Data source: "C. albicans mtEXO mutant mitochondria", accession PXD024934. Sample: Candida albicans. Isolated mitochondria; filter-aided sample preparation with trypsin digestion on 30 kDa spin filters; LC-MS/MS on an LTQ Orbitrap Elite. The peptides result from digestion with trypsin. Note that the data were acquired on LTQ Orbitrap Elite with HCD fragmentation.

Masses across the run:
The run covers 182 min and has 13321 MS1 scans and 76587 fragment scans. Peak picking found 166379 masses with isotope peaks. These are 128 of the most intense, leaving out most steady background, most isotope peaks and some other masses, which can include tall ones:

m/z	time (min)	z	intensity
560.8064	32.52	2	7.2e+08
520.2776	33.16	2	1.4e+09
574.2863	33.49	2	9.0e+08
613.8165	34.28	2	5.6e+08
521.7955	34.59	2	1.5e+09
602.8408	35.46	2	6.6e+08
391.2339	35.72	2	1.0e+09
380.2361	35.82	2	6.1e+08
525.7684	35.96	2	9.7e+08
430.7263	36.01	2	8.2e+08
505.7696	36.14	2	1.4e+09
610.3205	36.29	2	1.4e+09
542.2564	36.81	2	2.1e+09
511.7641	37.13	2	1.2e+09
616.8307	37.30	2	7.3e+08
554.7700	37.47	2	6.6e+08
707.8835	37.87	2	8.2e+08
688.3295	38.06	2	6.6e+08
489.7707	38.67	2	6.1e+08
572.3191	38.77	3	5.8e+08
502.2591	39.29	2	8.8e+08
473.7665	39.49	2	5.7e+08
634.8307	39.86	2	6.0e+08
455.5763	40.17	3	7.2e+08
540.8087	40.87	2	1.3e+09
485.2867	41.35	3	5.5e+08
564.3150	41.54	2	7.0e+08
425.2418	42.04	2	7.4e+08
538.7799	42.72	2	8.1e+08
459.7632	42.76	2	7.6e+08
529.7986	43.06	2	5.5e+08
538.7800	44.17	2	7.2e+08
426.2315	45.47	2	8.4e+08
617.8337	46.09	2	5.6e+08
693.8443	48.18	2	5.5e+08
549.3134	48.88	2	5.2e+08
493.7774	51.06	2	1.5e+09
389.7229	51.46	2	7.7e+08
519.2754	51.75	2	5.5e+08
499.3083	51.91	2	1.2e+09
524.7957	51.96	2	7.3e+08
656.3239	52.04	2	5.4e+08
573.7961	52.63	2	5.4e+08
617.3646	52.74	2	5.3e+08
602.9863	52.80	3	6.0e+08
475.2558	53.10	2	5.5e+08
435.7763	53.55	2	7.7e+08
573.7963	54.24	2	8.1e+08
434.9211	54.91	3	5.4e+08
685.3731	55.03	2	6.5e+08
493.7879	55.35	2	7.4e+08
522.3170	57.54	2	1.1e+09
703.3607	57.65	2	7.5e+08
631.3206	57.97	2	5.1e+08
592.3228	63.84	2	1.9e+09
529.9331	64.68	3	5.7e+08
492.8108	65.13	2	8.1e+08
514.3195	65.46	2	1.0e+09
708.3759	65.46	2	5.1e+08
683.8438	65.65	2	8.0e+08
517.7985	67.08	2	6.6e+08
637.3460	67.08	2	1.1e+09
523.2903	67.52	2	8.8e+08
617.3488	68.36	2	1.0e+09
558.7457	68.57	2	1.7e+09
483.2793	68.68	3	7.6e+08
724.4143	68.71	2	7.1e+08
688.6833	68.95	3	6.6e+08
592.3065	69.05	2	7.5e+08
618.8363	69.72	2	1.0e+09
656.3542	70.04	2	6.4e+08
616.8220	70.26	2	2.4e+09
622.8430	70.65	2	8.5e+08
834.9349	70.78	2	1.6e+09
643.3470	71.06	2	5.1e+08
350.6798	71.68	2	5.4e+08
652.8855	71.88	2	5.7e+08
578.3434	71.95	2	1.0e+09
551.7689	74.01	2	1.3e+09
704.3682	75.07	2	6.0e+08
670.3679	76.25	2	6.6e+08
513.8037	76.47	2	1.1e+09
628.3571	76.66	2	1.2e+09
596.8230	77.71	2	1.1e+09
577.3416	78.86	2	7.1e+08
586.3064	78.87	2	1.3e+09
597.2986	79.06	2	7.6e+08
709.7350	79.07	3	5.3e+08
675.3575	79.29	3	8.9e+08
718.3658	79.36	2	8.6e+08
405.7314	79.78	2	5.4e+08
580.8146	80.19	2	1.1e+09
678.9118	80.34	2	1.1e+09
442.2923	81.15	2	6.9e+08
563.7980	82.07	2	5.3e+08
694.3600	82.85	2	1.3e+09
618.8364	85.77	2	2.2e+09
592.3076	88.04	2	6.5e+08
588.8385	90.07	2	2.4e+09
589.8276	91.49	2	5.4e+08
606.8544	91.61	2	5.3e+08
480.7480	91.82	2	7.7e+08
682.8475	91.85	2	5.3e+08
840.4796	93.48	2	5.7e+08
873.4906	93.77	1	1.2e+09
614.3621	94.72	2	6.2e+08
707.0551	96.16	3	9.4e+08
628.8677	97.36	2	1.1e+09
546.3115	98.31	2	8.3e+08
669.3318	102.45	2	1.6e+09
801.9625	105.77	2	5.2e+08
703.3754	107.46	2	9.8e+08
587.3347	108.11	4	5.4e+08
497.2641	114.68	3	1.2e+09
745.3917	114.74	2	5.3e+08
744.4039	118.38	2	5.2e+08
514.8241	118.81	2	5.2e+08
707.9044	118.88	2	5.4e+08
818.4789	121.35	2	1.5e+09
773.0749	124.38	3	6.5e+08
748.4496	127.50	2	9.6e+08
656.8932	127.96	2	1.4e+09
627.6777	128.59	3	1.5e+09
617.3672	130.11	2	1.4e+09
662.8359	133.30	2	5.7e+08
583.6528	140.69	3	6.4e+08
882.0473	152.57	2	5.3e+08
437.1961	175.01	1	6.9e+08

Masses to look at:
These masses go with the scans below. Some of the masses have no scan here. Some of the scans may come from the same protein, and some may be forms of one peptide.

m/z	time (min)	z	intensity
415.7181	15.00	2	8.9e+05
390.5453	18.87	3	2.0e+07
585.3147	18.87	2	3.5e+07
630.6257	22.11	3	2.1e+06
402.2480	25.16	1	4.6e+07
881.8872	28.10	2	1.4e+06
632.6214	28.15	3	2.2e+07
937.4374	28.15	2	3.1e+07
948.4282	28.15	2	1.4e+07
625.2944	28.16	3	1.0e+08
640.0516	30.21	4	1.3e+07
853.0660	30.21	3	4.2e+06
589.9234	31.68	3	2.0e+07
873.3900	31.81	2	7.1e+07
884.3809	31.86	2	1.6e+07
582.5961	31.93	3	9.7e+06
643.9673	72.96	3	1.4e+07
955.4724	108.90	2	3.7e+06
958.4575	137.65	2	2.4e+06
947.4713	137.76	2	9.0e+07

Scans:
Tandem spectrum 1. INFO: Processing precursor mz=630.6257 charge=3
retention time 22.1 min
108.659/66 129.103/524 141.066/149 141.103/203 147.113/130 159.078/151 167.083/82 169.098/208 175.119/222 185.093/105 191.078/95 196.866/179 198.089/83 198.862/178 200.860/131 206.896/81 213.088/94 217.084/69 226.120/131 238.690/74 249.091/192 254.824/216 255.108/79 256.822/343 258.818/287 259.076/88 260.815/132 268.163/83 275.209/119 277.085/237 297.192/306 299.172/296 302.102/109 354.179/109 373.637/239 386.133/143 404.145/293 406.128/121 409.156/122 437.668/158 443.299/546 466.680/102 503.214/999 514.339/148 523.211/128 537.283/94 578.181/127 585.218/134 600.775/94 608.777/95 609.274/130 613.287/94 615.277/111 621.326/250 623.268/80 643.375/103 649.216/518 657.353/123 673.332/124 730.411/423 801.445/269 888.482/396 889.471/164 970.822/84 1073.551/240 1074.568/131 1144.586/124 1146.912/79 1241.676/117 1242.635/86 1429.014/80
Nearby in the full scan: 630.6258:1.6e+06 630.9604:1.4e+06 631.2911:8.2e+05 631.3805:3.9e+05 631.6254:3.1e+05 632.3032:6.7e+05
Peak assignments:
  147.113 y1
  275.209 y2
  443.299 y4
  514.339 y5
  643.375 y6
  730.411 y7
  801.445 y8
  888.482 y9
  1073.551 y12
  537.283 y12^2
  1144.586 y13
  621.326 y14^2
  277.085 b2
  406.128 b3
  578.181 b5
  649.216 b6
  129.103 y1-H2O
  213.088 b2-CH4SO
  259.076 b2-H2O
  585.218 b6-CH4SO
  249.091 a2
  226.120 internal PAG
  297.192 internal PAK
  354.179 internal PAGGA
ID: M[+15.9949]EEGDAPAGGASASEAPAKK (near certain)
Source protein: dihydrolipoyllysine-residue succinyltransferase (KGD2, A0A1D8PTH3)

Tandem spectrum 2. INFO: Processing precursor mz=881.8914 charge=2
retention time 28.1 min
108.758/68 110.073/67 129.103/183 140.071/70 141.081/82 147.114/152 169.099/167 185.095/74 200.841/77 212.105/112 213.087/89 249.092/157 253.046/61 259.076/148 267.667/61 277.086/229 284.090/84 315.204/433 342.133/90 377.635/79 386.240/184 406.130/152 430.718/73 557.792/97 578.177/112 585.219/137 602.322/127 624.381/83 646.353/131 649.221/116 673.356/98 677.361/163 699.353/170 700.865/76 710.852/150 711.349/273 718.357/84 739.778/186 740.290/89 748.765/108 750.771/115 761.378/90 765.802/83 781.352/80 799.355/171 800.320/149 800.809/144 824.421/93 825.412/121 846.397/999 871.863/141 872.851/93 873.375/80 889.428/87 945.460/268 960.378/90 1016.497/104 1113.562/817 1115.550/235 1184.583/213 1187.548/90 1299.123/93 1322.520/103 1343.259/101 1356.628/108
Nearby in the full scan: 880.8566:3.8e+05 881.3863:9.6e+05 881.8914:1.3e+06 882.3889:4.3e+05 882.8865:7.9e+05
Peak assignments:
  147.114 y1
  315.204 y3
  386.240 y4
  602.322 y6
  673.356 y7
  945.460 y11
  1016.497 y12
  1113.562 y13
  1184.583 y14
  1356.628 y16
  277.086 b2
  406.130 b3
  578.177 b5
  649.221 b6
  129.103 y1-H2O
  799.355 y18-NH3^2
  213.087 b2-CH4SO
  259.076 b2-H2O
  342.133 b3-CH4SO
  585.219 b6-CH4SO
  249.092 a2
ID: M[+15.9949]EEGDAPAGGASASEAPAK as its M+1 isotope (near certain)
Source protein: dihydrolipoyllysine-residue succinyltransferase (KGD2, A0A1D8PTH3)

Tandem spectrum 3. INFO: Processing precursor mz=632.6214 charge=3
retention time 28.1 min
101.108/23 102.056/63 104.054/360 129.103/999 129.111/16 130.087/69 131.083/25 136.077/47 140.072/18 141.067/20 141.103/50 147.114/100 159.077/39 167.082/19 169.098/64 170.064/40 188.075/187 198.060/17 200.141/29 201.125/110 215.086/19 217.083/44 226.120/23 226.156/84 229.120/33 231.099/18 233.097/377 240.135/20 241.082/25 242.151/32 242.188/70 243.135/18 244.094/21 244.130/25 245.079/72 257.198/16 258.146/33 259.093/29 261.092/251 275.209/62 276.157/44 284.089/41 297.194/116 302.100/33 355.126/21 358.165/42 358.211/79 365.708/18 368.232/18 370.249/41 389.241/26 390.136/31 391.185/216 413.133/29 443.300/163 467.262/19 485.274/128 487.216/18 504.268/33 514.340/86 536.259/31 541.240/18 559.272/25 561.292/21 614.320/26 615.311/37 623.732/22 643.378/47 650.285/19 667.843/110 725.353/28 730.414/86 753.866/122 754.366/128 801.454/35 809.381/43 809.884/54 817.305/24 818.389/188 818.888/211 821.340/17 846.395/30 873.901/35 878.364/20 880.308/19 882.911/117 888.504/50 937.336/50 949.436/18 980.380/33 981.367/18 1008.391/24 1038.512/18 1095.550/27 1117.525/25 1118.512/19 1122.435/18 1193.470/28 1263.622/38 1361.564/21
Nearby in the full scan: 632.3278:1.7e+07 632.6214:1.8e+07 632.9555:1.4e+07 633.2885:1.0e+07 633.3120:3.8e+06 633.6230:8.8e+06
Peak assignments: none made
ID: unassigned

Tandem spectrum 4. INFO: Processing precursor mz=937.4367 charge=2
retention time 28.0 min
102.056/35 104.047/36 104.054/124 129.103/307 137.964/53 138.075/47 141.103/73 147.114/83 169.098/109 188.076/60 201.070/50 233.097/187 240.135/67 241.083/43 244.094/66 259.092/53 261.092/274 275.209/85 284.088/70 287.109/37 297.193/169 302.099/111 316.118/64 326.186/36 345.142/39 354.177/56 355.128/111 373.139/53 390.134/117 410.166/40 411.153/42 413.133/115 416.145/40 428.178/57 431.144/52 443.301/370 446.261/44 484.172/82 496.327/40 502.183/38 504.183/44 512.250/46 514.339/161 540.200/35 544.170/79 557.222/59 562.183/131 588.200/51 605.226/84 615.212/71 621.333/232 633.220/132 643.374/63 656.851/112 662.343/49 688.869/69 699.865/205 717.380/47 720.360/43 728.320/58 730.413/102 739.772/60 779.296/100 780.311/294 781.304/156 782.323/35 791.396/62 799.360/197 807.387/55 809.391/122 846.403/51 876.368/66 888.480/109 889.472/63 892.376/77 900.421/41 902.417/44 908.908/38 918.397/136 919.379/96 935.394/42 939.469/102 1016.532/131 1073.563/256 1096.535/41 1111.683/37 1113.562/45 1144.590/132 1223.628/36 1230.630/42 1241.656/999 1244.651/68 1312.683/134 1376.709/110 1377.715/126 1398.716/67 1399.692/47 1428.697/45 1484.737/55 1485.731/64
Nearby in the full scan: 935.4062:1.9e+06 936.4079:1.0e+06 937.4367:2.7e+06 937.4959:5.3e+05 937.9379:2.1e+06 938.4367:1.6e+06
Against scan 1, this peptide measures about 16.00 Da lighter. Recurring here: that scan's y4, y5, y6, y7, y9, y12, y13 and y14^2. Shifted by that mass: scan 1's b2 to 261.092, b3 to 390.134, b5 to 562.183, b6 to 633.220.
Peak assignments:
  147.114 y1
  275.209 y2
  443.301 y4
  514.339 y5
  643.374 y6
  730.413 y7
  888.480 y9
  1016.532 y11
  1073.563 y12
  1144.590 y13
  1241.656 y14
  621.333 y14^2
  1312.683 y15
  656.851 y15^2
  1484.737 y17
  807.387 y18^2
  261.092 b2
  390.134 b3
  562.183 b5
  633.220 b6
  129.103 y1-H2O
  1223.628 y14-H2O
  544.170 b5-H2O
  615.212 b6-H2O
  233.097 a2
  605.226 a6
  141.103 internal AP-CO
  169.098 internal AP
  240.135 internal APA
  241.083 internal EE-H2O
  244.094 internal GDA
  259.092 internal EE
  284.088 internal EGD-H2O
  297.193 internal PAK
  302.099 internal EGD
  316.118 internal EEG
  354.177 internal PAGGA
  373.139 internal EGDA
  431.144 internal EEGD
  102.056 imm(E)
  104.054 imm(M)
  1485.731 y17 isotope
ID: MEEGDAPAGGASASEAPAKK (near certain)
Source protein: dihydrolipoyllysine-residue succinyltransferase (KGD2, A0A1D8PTH3)

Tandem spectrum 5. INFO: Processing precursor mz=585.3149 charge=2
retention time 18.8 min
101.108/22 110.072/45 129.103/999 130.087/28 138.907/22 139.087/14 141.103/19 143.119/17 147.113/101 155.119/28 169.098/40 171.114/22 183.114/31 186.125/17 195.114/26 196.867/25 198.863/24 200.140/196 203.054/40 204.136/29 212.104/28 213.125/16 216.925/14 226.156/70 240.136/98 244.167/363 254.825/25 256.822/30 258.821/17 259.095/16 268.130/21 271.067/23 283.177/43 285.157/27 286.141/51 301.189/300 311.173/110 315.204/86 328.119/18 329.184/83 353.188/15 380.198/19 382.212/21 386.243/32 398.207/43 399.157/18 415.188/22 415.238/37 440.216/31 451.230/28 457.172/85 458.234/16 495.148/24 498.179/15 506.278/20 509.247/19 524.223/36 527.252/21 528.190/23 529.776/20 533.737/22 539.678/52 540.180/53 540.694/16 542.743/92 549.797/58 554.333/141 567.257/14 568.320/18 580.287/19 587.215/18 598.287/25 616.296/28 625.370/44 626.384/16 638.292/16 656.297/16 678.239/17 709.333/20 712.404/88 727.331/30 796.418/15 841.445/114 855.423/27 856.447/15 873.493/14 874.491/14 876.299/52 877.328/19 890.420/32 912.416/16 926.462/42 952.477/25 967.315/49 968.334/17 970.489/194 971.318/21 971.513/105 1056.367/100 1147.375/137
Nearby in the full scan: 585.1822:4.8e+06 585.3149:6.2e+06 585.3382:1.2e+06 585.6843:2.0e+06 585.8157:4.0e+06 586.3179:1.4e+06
Peak assignments:
  147.113 y1
  244.167 y2
  315.204 y3
  386.243 y4
  554.333 y6
  625.370 y7
  712.404 y8
  841.445 y9
  970.489 y10
  549.797 y11^2
  200.140 b2
  329.184 b3
  616.296 b6
  855.423 b9
  926.462 b10
  129.103 y1-H2O
  130.087 y1-NH3
  226.156 y2-H2O
  952.477 y10-H2O
  183.114 b2-NH3
  311.173 b3-H2O
  440.216 b4-H2O
  527.252 b5-H2O
  598.287 b6-H2O
  301.189 a3
  240.136 internal APA
  101.108 imm(K)
ID: AKEESAPAAAPK (near certain)
Source protein: dihydrolipoyllysine-residue succinyltransferase (KGD2, A0A1D8PTH3)

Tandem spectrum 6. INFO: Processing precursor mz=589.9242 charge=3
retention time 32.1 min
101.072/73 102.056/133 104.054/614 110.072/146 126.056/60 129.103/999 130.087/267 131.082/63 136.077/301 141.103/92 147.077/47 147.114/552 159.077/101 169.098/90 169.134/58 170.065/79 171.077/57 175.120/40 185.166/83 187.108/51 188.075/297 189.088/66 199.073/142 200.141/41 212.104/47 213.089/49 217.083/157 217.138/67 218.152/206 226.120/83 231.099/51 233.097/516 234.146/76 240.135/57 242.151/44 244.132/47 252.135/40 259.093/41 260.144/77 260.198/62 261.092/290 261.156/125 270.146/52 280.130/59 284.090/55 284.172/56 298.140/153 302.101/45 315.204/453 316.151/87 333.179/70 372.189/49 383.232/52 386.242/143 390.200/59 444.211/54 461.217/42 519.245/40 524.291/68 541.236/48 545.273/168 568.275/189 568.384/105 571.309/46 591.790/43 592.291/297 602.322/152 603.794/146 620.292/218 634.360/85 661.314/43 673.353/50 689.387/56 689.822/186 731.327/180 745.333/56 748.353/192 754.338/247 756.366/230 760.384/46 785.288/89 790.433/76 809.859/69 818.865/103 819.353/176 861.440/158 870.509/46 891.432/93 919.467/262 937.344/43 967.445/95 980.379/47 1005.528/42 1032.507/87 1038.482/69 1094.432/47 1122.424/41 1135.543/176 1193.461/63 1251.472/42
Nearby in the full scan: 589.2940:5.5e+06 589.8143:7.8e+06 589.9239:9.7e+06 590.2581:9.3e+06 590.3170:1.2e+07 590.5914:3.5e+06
Peak assignments: none made
ID: unknown

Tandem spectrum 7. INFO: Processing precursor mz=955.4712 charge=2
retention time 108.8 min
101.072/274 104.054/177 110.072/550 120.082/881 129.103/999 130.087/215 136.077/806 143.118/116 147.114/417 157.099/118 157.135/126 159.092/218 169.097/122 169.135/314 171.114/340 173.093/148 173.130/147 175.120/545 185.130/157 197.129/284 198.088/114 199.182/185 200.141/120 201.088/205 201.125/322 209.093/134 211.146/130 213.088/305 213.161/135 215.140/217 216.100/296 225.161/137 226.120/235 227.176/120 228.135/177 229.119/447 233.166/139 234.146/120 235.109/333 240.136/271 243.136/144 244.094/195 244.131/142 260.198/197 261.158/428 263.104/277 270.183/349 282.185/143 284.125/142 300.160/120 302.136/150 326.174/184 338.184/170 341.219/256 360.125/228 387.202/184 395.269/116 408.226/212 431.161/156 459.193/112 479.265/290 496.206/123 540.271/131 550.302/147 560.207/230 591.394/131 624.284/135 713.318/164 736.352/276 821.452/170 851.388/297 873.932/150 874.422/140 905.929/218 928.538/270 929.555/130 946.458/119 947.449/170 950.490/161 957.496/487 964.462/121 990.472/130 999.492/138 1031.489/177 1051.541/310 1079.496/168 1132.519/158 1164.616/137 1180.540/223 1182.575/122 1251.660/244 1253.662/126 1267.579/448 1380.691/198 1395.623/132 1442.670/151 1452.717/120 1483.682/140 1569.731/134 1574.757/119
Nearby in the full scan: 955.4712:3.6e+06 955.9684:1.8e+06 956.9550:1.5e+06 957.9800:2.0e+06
Peak assignments:
  147.114 y1
  261.158 y2
  408.226 y3
  479.265 y4
  550.302 y5
  821.452 y8
  950.490 y9
  1051.541 y10
  1164.616 y11
  1251.660 y12
  1380.691 y13
  905.929 y17^2
  197.129 b2
  459.193 b4
  129.103 y1-H2O
  130.087 y1-NH3
  244.131 y2-NH3
  873.932 y17-CH4SO^2
  169.135 a2
  946.458 p-H2O^2
  360.125 internal PDM[+15.9949]
  431.161 internal PDM[+15.9949]A
  560.207 internal PDM[+15.9949]AE
  104.054 imm(M)
  120.082 imm(F)
ID: VPDM[+15.9949]AESITEGTLAAFNK (near certain)
Source protein: dihydrolipoyllysine-residue succinyltransferase (KGD2, A0A1D8PTH3)

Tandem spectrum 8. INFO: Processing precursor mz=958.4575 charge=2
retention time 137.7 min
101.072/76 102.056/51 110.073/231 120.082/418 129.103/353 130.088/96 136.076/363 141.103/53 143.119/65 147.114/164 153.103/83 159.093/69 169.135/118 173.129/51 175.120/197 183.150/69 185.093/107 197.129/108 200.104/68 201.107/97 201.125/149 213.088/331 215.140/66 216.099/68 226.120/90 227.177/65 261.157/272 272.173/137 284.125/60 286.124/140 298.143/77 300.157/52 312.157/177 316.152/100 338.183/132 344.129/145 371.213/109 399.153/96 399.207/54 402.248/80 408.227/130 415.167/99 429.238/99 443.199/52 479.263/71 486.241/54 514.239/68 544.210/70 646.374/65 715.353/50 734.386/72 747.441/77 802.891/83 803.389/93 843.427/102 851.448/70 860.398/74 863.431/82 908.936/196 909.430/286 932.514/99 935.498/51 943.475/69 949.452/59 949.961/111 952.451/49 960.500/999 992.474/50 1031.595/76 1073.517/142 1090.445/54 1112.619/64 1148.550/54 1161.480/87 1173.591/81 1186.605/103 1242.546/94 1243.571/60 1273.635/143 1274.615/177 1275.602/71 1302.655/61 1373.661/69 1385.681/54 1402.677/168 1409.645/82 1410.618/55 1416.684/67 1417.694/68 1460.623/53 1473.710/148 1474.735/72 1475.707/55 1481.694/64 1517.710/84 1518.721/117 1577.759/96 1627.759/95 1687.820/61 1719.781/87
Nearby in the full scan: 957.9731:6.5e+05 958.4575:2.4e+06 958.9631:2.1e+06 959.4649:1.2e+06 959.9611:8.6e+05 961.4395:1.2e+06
Compared with scan 7, this peptide measures about 5.97 Da heavier. Recurring here: scan 7's b2, y1, y2, y3 and y4.
Peak assignments:
  147.114 y1
  261.157 y2
  408.227 y3
  479.263 y4
  1073.517 y10
  1186.605 y11
  1273.635 y12
  1402.677 y13
  1473.710 y14
  802.891 y15^2
  1719.781 y16
  860.398 y16^2
  908.936 y17^2
  197.129 b2
  312.157 b3
  443.199 b4
  514.239 b5
  129.103 y1-H2O
  130.088 y1-NH3
  1385.681 y13-NH3
  169.135 a2
  486.241 a5
  949.452 p-H2O^2
  949.961 p-NH3^2
  344.129 internal PDM
  415.167 internal PDMA
  544.210 internal PDMAE
  102.056 imm(E)
  120.082 imm(F)
  803.389 y15^2 isotope
  909.430 y17^2 isotope
ID: VPDMAESITEGTLAAFNK + a sodium ion in place of a proton (+21.982 Da) (site open) (very likely)
Source protein: dihydrolipoyllysine-residue succinyltransferase (KGD2, A0A1D8PTH3)

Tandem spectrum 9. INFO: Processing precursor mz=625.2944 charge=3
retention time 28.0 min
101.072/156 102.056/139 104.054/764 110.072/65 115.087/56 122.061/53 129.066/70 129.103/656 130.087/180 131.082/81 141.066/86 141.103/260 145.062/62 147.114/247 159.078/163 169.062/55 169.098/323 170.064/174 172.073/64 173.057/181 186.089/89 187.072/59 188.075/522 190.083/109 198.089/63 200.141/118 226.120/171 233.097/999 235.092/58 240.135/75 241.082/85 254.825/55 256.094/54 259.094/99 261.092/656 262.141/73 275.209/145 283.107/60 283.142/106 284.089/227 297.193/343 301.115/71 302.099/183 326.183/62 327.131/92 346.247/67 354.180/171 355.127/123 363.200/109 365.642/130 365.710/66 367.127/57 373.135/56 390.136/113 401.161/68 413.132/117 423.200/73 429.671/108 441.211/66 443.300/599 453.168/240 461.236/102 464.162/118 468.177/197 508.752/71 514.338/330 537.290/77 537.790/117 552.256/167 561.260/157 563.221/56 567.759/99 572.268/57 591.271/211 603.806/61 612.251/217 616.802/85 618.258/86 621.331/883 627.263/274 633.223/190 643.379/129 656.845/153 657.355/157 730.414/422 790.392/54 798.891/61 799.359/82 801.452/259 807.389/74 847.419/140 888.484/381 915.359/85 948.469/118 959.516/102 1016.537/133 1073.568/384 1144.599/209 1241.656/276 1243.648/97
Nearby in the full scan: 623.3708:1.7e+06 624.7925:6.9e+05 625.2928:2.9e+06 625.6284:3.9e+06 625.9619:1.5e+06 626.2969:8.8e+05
Same neutral mass as scan 4, in a different charge state and at about the same time. Recurring here: scan 4's y9, y11, y12, y13, y14, y14^2, y15^2 and y18^2.
Peak assignments:
  147.114 y1
  275.209 y2
  346.247 y3
  443.300 y4
  514.338 y5
  643.379 y6
  730.414 y7
  365.710 y7^2
  801.452 y8
  888.484 y9
  959.516 y10
  1016.537 y11
  1073.568 y12
  537.290 y12^2
  1144.599 y13
  1241.656 y14
  621.331 y14^2
  656.845 y15^2
  807.389 y18^2
  261.092 b2
  390.136 b3
  633.223 b6
  915.359 b10
  129.103 y1-H2O
  130.087 y1-NH3
  798.891 y18-NH3^2
  233.097 a2
  101.072 internal AG-CO
  129.066 internal AG
  131.082 internal AS-CO
  141.066 internal AS-H2O
  141.103 internal AP-CO
  145.062 internal GD-CO
  159.078 internal AS
  169.062 internal EG-H2O
  169.098 internal AP
  173.057 internal GD
  186.089 internal AGG
  187.072 internal EG
  200.141 internal AK
  226.120 internal PAG
  240.135 internal APA
  241.082 internal EE-H2O
  259.094 internal EE
  283.142 internal PAGG
  284.089 internal EGD-H2O
  297.193 internal PAK
  302.099 internal EGD
  354.180 internal PAGGA
  373.135 internal EGDA
  441.211 internal PAGGAS
  102.056 imm(E)
  104.054 imm(M)
ID: MEEGDAPAGGASASEAPAKK (near certain)
Source protein: dihydrolipoyllysine-residue succinyltransferase (KGD2, A0A1D8PTH3)

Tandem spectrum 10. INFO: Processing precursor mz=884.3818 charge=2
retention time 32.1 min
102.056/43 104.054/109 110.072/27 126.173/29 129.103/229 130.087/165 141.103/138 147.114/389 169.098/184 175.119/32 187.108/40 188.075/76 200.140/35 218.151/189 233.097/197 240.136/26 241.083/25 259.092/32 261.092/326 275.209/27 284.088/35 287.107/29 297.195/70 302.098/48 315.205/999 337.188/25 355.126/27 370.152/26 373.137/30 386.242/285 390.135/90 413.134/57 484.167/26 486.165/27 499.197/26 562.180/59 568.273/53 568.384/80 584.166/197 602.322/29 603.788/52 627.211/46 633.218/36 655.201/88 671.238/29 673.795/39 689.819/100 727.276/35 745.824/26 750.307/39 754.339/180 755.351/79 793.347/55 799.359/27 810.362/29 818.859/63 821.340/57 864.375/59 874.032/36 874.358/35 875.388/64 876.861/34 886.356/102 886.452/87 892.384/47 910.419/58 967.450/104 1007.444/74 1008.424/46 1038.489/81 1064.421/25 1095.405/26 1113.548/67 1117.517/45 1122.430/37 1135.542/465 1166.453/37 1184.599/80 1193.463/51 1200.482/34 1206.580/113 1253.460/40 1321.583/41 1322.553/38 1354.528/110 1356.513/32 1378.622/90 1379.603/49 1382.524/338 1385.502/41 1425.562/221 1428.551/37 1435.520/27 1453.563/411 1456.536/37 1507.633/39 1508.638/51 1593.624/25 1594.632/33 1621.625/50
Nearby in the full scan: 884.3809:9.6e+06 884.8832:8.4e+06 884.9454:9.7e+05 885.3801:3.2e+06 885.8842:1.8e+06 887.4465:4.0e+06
Peak assignments: none made
ID: unknown

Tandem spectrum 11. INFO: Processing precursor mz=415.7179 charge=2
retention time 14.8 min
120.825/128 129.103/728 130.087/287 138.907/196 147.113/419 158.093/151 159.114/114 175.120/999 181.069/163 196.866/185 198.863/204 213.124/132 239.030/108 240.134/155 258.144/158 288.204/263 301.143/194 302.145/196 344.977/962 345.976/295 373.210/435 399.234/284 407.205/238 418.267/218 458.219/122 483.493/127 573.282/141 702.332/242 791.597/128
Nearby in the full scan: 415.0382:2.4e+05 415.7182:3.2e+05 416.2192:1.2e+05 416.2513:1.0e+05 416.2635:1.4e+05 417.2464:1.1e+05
Peak assignments:
  147.113 y1
  373.210 y3
  573.282 y5
  702.332 y6
  258.144 b2
  458.219 b4
  129.103 y1-H2O
  130.087 y1-NH3
  240.134 b2-H2O
  407.205 p-NH3^2
ID: KEEAPEK (very likely)
Source protein: dihydrolipoyllysine-residue succinyltransferase (KGD2, A0A1D8PTH3)

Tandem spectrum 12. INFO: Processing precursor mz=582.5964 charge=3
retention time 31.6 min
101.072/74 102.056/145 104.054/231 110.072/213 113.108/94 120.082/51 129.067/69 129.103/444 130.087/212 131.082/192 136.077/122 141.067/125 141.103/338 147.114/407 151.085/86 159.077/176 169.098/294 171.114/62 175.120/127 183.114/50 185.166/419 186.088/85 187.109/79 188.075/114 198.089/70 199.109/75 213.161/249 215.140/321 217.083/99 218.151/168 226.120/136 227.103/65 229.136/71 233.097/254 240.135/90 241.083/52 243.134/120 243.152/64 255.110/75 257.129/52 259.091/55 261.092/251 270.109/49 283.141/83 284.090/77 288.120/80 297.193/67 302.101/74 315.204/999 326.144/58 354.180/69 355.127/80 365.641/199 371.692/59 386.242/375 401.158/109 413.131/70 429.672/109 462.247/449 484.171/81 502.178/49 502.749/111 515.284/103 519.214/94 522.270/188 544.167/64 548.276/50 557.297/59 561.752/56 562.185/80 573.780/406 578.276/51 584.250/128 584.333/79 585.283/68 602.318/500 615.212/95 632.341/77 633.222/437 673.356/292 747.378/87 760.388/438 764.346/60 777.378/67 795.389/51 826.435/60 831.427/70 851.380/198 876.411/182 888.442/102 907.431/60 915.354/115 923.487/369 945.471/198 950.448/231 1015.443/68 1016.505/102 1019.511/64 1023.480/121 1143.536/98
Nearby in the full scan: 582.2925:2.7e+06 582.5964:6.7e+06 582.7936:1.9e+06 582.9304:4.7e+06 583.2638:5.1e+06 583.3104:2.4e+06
Relative to scan 4, the neutral mass is about 128.09 Da lighter. Recurring here: that scan's b2, b5, b6 and y1. Moved by the same mass: scan 4's y4 to 315.204 (y3 here), y5 to 386.242 (y4 here), y6 to 515.284 (y5 here), y7 to 602.318 (y6 here), y9 to 760.388 (y8 here).
Peak assignments:
  147.114 y1
  218.151 y2
  315.204 y3
  386.242 y4
  515.284 y5
  602.318 y6
  673.356 y7
  760.388 y8
  831.427 y9
  888.442 y10
  945.471 y11
  1016.505 y12
  261.092 b2
  562.185 b5
  633.222 b6
  915.354 b10
  129.103 y1-H2O
  130.087 y1-NH3
  297.193 y3-H2O
  371.692 y8-H2O^2
  548.276 y13-H2O^2
  615.212 b6-H2O
  233.097 a2
  186.088 internal AGG
  226.120 internal PAG
  240.135 internal APA
  270.109 internal ASE-H2O
  283.141 internal PAGG
  284.090 internal EGD-H2O
  288.120 internal ASE
  302.101 internal EGD
  354.180 internal PAGGA
  102.056 imm(E)
  104.054 imm(M)
ID: MEEGDAPAGGASASEAPAK (near certain)
Source protein: dihydrolipoyllysine-residue succinyltransferase (KGD2, A0A1D8PTH3)

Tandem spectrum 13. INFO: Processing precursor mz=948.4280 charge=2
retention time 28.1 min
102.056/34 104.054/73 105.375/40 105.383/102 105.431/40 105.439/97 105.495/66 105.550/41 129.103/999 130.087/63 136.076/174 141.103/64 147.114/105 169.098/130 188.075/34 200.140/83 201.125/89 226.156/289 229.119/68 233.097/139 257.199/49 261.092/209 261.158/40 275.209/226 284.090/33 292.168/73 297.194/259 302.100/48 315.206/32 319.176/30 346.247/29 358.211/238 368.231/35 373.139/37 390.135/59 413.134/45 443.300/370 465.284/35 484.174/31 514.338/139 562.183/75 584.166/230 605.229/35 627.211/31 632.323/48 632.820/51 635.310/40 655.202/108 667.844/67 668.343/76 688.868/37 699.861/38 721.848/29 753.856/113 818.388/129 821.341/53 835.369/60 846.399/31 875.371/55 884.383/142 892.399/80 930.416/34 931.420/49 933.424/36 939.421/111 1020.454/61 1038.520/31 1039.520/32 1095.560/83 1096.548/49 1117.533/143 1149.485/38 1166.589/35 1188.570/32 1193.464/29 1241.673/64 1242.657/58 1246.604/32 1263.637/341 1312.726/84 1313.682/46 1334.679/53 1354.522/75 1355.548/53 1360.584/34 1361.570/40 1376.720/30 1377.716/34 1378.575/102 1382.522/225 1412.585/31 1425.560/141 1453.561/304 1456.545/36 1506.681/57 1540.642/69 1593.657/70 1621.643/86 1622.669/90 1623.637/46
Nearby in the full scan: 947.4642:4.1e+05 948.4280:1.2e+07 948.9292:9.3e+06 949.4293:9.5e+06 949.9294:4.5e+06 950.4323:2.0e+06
Compared with scan 9, the neutral mass is about 21.98 Da heavier. Shared peaks include scan 9's b2, b3, y1, y2, y3, y4 and y5. Shifted by that mass, divided by the ion's charge: scan 9's y11 to 1038.520, y13 to 1166.589, y14 to 1263.637, y14^2 to 632.323, y15^2 to 667.844.
Peak assignments:
  147.114 y1
  275.209 y2
  346.247 y3
  443.300 y4
  514.338 y5
  1038.520 y11
  1166.589 y13
  1263.637 y14
  632.323 y14^2
  1334.679 y15
  667.844 y15^2
  818.388 y18^2
  261.092 b2
  390.135 b3
  562.183 b5
  1382.522 b15
  1453.561 b16
  1621.643 b18
  875.371 b19^2
  129.103 y1-H2O
  130.087 y1-NH3
  257.199 y2-H2O
  1246.604 y14-NH3
  233.097 a2
  1354.522 a15
  1425.560 a16
  1593.657 a18
  939.421 p-H2O^2
  284.090 internal EGD-H2O
  297.194 internal PAK
  302.100 internal EGD
  368.231 internal APAK
  373.139 internal EGDA
  102.056 imm(E)
  104.054 imm(M)
  632.820 y14^2 isotope
  668.343 y15^2 isotope
  1039.520 y11 isotope
ID: MEEGDAPAGGASASEAPAKK with a sodium ion in place of a proton (+21.982 Da); the site is not settled (very likely)
Source protein: dihydrolipoyllysine-residue succinyltransferase (KGD2, A0A1D8PTH3)

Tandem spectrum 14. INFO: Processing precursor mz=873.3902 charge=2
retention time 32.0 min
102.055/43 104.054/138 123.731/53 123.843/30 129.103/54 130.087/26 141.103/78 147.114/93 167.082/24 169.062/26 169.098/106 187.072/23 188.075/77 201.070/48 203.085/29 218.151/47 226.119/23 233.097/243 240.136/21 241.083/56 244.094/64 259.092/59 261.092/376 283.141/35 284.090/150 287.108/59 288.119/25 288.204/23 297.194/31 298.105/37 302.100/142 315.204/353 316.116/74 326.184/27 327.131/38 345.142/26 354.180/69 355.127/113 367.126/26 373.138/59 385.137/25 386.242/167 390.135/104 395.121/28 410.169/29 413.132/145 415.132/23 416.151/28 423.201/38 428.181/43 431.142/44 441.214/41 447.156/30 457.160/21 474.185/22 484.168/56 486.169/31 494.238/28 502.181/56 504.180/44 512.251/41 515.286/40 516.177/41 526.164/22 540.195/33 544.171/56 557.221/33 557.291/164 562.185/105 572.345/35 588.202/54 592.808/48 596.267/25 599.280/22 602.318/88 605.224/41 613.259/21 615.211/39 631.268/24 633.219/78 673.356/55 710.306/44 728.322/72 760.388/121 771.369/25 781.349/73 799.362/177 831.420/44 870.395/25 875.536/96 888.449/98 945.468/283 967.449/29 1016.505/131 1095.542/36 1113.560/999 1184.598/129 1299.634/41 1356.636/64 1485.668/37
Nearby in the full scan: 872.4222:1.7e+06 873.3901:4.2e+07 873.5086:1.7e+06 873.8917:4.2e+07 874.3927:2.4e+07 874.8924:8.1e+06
Same neutral mass as scan 12, in a different charge state and at about the same time. The peaks in common include scan 12's y5, y6, y7, y8, y9, y10, y11 and y12.
Peak assignments:
  147.114 y1
  218.151 y2
  315.204 y3
  386.242 y4
  515.286 y5
  602.318 y6
  673.356 y7
  760.388 y8
  831.420 y9
  888.449 y10
  945.468 y11
  1016.505 y12
  1113.560 y13
  1184.598 y14
  592.808 y14^2
  1299.634 y15
  1356.636 y16
  261.092 b2
  390.135 b3
  447.156 b4
  562.185 b5
  633.219 b6
  129.103 y1-H2O
  130.087 y1-NH3
  297.194 y3-H2O
  1095.542 y13-H2O
  799.362 y18-NH3^2
  544.171 b5-H2O
  615.211 b6-H2O
  233.097 a2
  605.224 a6
  141.103 internal AP-CO
  169.062 internal EG-H2O
  169.098 internal AP
  187.072 internal EG
  226.119 internal PAG
  240.136 internal APA
  241.083 internal EE-H2O
  244.094 internal GDA
  259.092 internal EE
  283.141 internal PAGG
  284.090 internal EGD-H2O
  288.119 internal ASE
  298.105 internal EEG-H2O
  302.100 internal EGD
  316.116 internal EEG
  354.180 internal PAGGA
  373.138 internal EGDA
  431.142 internal EEGD
  441.214 internal PAGGAS
  102.055 imm(E)
  104.054 imm(M)
ID: MEEGDAPAGGASASEAPAK (near certain)
Source protein: dihydrolipoyllysine-residue succinyltransferase (KGD2, A0A1D8PTH3)

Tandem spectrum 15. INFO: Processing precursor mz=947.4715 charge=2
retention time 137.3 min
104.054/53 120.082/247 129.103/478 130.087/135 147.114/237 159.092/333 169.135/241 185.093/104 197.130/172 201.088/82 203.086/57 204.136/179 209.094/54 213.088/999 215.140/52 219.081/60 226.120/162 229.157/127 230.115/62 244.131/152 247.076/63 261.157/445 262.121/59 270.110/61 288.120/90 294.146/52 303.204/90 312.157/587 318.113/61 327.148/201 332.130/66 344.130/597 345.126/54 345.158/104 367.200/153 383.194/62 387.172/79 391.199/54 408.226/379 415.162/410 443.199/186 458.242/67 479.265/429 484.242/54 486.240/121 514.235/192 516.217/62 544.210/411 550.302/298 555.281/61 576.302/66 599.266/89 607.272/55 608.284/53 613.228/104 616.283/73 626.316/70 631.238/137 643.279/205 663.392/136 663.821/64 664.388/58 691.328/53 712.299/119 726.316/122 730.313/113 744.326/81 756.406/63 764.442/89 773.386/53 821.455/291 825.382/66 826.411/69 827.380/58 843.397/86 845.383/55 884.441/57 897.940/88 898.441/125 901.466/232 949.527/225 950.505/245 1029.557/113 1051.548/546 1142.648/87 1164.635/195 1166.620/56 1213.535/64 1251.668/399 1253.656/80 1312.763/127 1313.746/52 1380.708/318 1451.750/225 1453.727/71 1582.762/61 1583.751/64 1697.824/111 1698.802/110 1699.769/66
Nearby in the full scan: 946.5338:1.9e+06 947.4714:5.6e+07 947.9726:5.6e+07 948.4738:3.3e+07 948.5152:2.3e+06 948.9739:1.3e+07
Relative to scan 7, this peptide measures about 16.00 Da lighter. The peaks in common include that scan's y4, y5, y8, y9, y10, y11, y12 and y13. Shifted by that mass, divided by the ion's charge: that scan's b4 to 443.199, y17^2 to 897.940.
Peak assignments:
  147.114 y1
  261.157 y2
  408.226 y3
  479.265 y4
  550.302 y5
  663.392 y6
  764.442 y7
  821.455 y8
  950.505 y9
  1051.548 y10
  1164.635 y11
  1251.668 y12
  1380.708 y13
  1451.750 y14
  1697.824 y16
  897.940 y17^2
  197.130 b2
  312.157 b3
  443.199 b4
  514.235 b5
  643.279 b6
  730.313 b7
  843.397 b8
  129.103 y1-H2O
  130.087 y1-NH3
  244.131 y2-NH3
  391.199 y3-NH3
  294.146 b3-H2O
  712.299 b7-H2O
  825.382 b8-H2O
  169.135 a2
  486.240 a5
  185.093 internal PD-CO
  201.088 internal AE
  203.086 internal MA
  213.088 internal PD
  215.140 internal IT
  219.081 internal DM-CO
  247.076 internal DM
  262.121 internal FN
  270.110 internal AES-H2O
  288.120 internal AES
  318.113 internal DMA
  332.130 internal MAE
  344.130 internal PDM
  544.210 internal PDMAE
  104.054 imm(M)
  120.082 imm(F)
  898.441 y17^2 isotope
ID: VPDMAESITEGTLAAFNK (near certain)
Source protein: dihydrolipoyllysine-residue succinyltransferase (KGD2, A0A1D8PTH3)

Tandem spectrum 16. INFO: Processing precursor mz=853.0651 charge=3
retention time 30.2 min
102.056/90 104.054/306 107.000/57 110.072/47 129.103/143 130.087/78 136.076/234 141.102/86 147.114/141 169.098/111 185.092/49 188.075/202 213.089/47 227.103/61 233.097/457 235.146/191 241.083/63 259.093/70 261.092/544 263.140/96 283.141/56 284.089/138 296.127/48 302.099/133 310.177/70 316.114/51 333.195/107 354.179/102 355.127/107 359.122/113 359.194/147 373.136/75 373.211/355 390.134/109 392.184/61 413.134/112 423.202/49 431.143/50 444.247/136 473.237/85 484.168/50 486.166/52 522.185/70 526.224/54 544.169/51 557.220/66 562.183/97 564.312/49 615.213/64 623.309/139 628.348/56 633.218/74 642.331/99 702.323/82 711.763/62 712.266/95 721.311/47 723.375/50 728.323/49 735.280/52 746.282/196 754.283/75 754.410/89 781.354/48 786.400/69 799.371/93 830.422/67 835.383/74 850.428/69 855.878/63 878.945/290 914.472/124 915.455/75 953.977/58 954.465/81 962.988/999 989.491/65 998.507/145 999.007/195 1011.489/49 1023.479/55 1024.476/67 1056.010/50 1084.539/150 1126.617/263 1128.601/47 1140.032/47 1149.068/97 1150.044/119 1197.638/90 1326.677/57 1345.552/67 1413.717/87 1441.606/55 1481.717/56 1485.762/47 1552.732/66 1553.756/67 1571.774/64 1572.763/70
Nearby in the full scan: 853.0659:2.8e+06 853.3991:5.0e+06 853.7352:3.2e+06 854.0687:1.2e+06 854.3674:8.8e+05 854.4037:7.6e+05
Compared with scan 9, the neutral mass is about 683.31 Da heavier. The peaks in common include that scan's b2, b3, b6 and y1. Moved by the same mass: scan 9's y4 to 1126.617 (y10 here), y5 to 1197.638 (y11 here), y6 to 1326.677 (y12 here), y7 to 1413.717 (y13 here), y9 to 1571.774 (y15 here).
Peak assignments:
  147.114 y1
  373.211 y3
  444.247 y4
  702.323 y6
  830.422 y7
  1126.617 y10
  1197.638 y11
  1326.677 y12
  1413.717 y13
  1571.774 y15
  786.400 y15^2
  850.428 y17^2
  878.945 y18^2
  914.472 y19^2
  962.988 y20^2
  998.507 y21^2
  1056.010 y22^2
  1084.539 y23^2
  1149.068 y24^2
  261.092 b2
  390.134 b3
  562.183 b5
  633.218 b6
  129.103 y1-H2O
  130.087 y1-NH3
  1553.756 y15-H2O
  953.977 y20-H2O^2
  954.465 y20-NH3^2
  989.491 y21-H2O^2
  1140.032 y24-H2O^2
  544.169 b5-H2O
  615.213 b6-H2O
  712.266 b7-H2O
  855.878 b19-NH3^2
  233.097 a2
  141.102 internal AP-CO
  169.098 internal AP
  227.103 internal PE
  241.083 internal EE-H2O
  259.093 internal EE
  283.141 internal PAGG
  284.089 internal EGD-H2O
  302.099 internal EGD
  316.114 internal EEG
  354.179 internal PAGGA
  373.136 internal EGDA
  431.143 internal EEGD
  102.056 imm(E)
  104.054 imm(M)
  999.007 y21^2 isotope
ID: MEEGDAPAGGASASEAPAKKEEAPEK (near certain)
Source protein: dihydrolipoyllysine-residue succinyltransferase (KGD2, A0A1D8PTH3)

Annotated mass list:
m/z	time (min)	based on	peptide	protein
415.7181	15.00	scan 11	KEEAPEK	KGD2
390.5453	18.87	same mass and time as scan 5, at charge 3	AKEESAPAAAPK	KGD2
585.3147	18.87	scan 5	AKEESAPAAAPK	KGD2
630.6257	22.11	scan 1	M[+15.9949]EEGDAPAGGASASEAPAKK	KGD2
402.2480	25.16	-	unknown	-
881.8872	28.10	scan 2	M[+15.9949]EEGDAPAGGASASEAPAK as its M+1 isotope	KGD2
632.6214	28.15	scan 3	unknown	-
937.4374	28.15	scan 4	MEEGDAPAGGASASEAPAKK	KGD2
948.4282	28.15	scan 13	MEEGDAPAGGASASEAPAKK, carrying a sodium ion in place of a proton (+21.982 Da) at an undetermined site	KGD2
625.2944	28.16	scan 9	MEEGDAPAGGASASEAPAKK	KGD2
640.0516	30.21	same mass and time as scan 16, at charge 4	MEEGDAPAGGASASEAPAKKEEAPEK	KGD2
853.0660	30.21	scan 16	MEEGDAPAGGASASEAPAKKEEAPEK	KGD2
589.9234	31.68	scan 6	unknown	-
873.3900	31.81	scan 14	MEEGDAPAGGASASEAPAK	KGD2
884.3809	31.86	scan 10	unknown	-
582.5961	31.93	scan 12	MEEGDAPAGGASASEAPAK	KGD2
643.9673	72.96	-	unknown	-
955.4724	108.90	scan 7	VPDM[+15.9949]AESITEGTLAAFNK	KGD2
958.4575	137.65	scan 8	VPDMAESITEGTLAAFNK + a sodium ion in place of a proton (+21.982 Da) (site open)	KGD2
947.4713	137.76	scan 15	VPDMAESITEGTLAAFNK	KGD2

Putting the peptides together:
- Scans 1, 2, 4, 5, 7, 8, 9, 11, 12, 13, 14, 15 and 16: 6 peptides of dihydrolipoyllysine-residue succinyltransferase (KGD2, A0A1D8PTH3). These scans cover residues 63-80 and 132-169 of its 441 residues.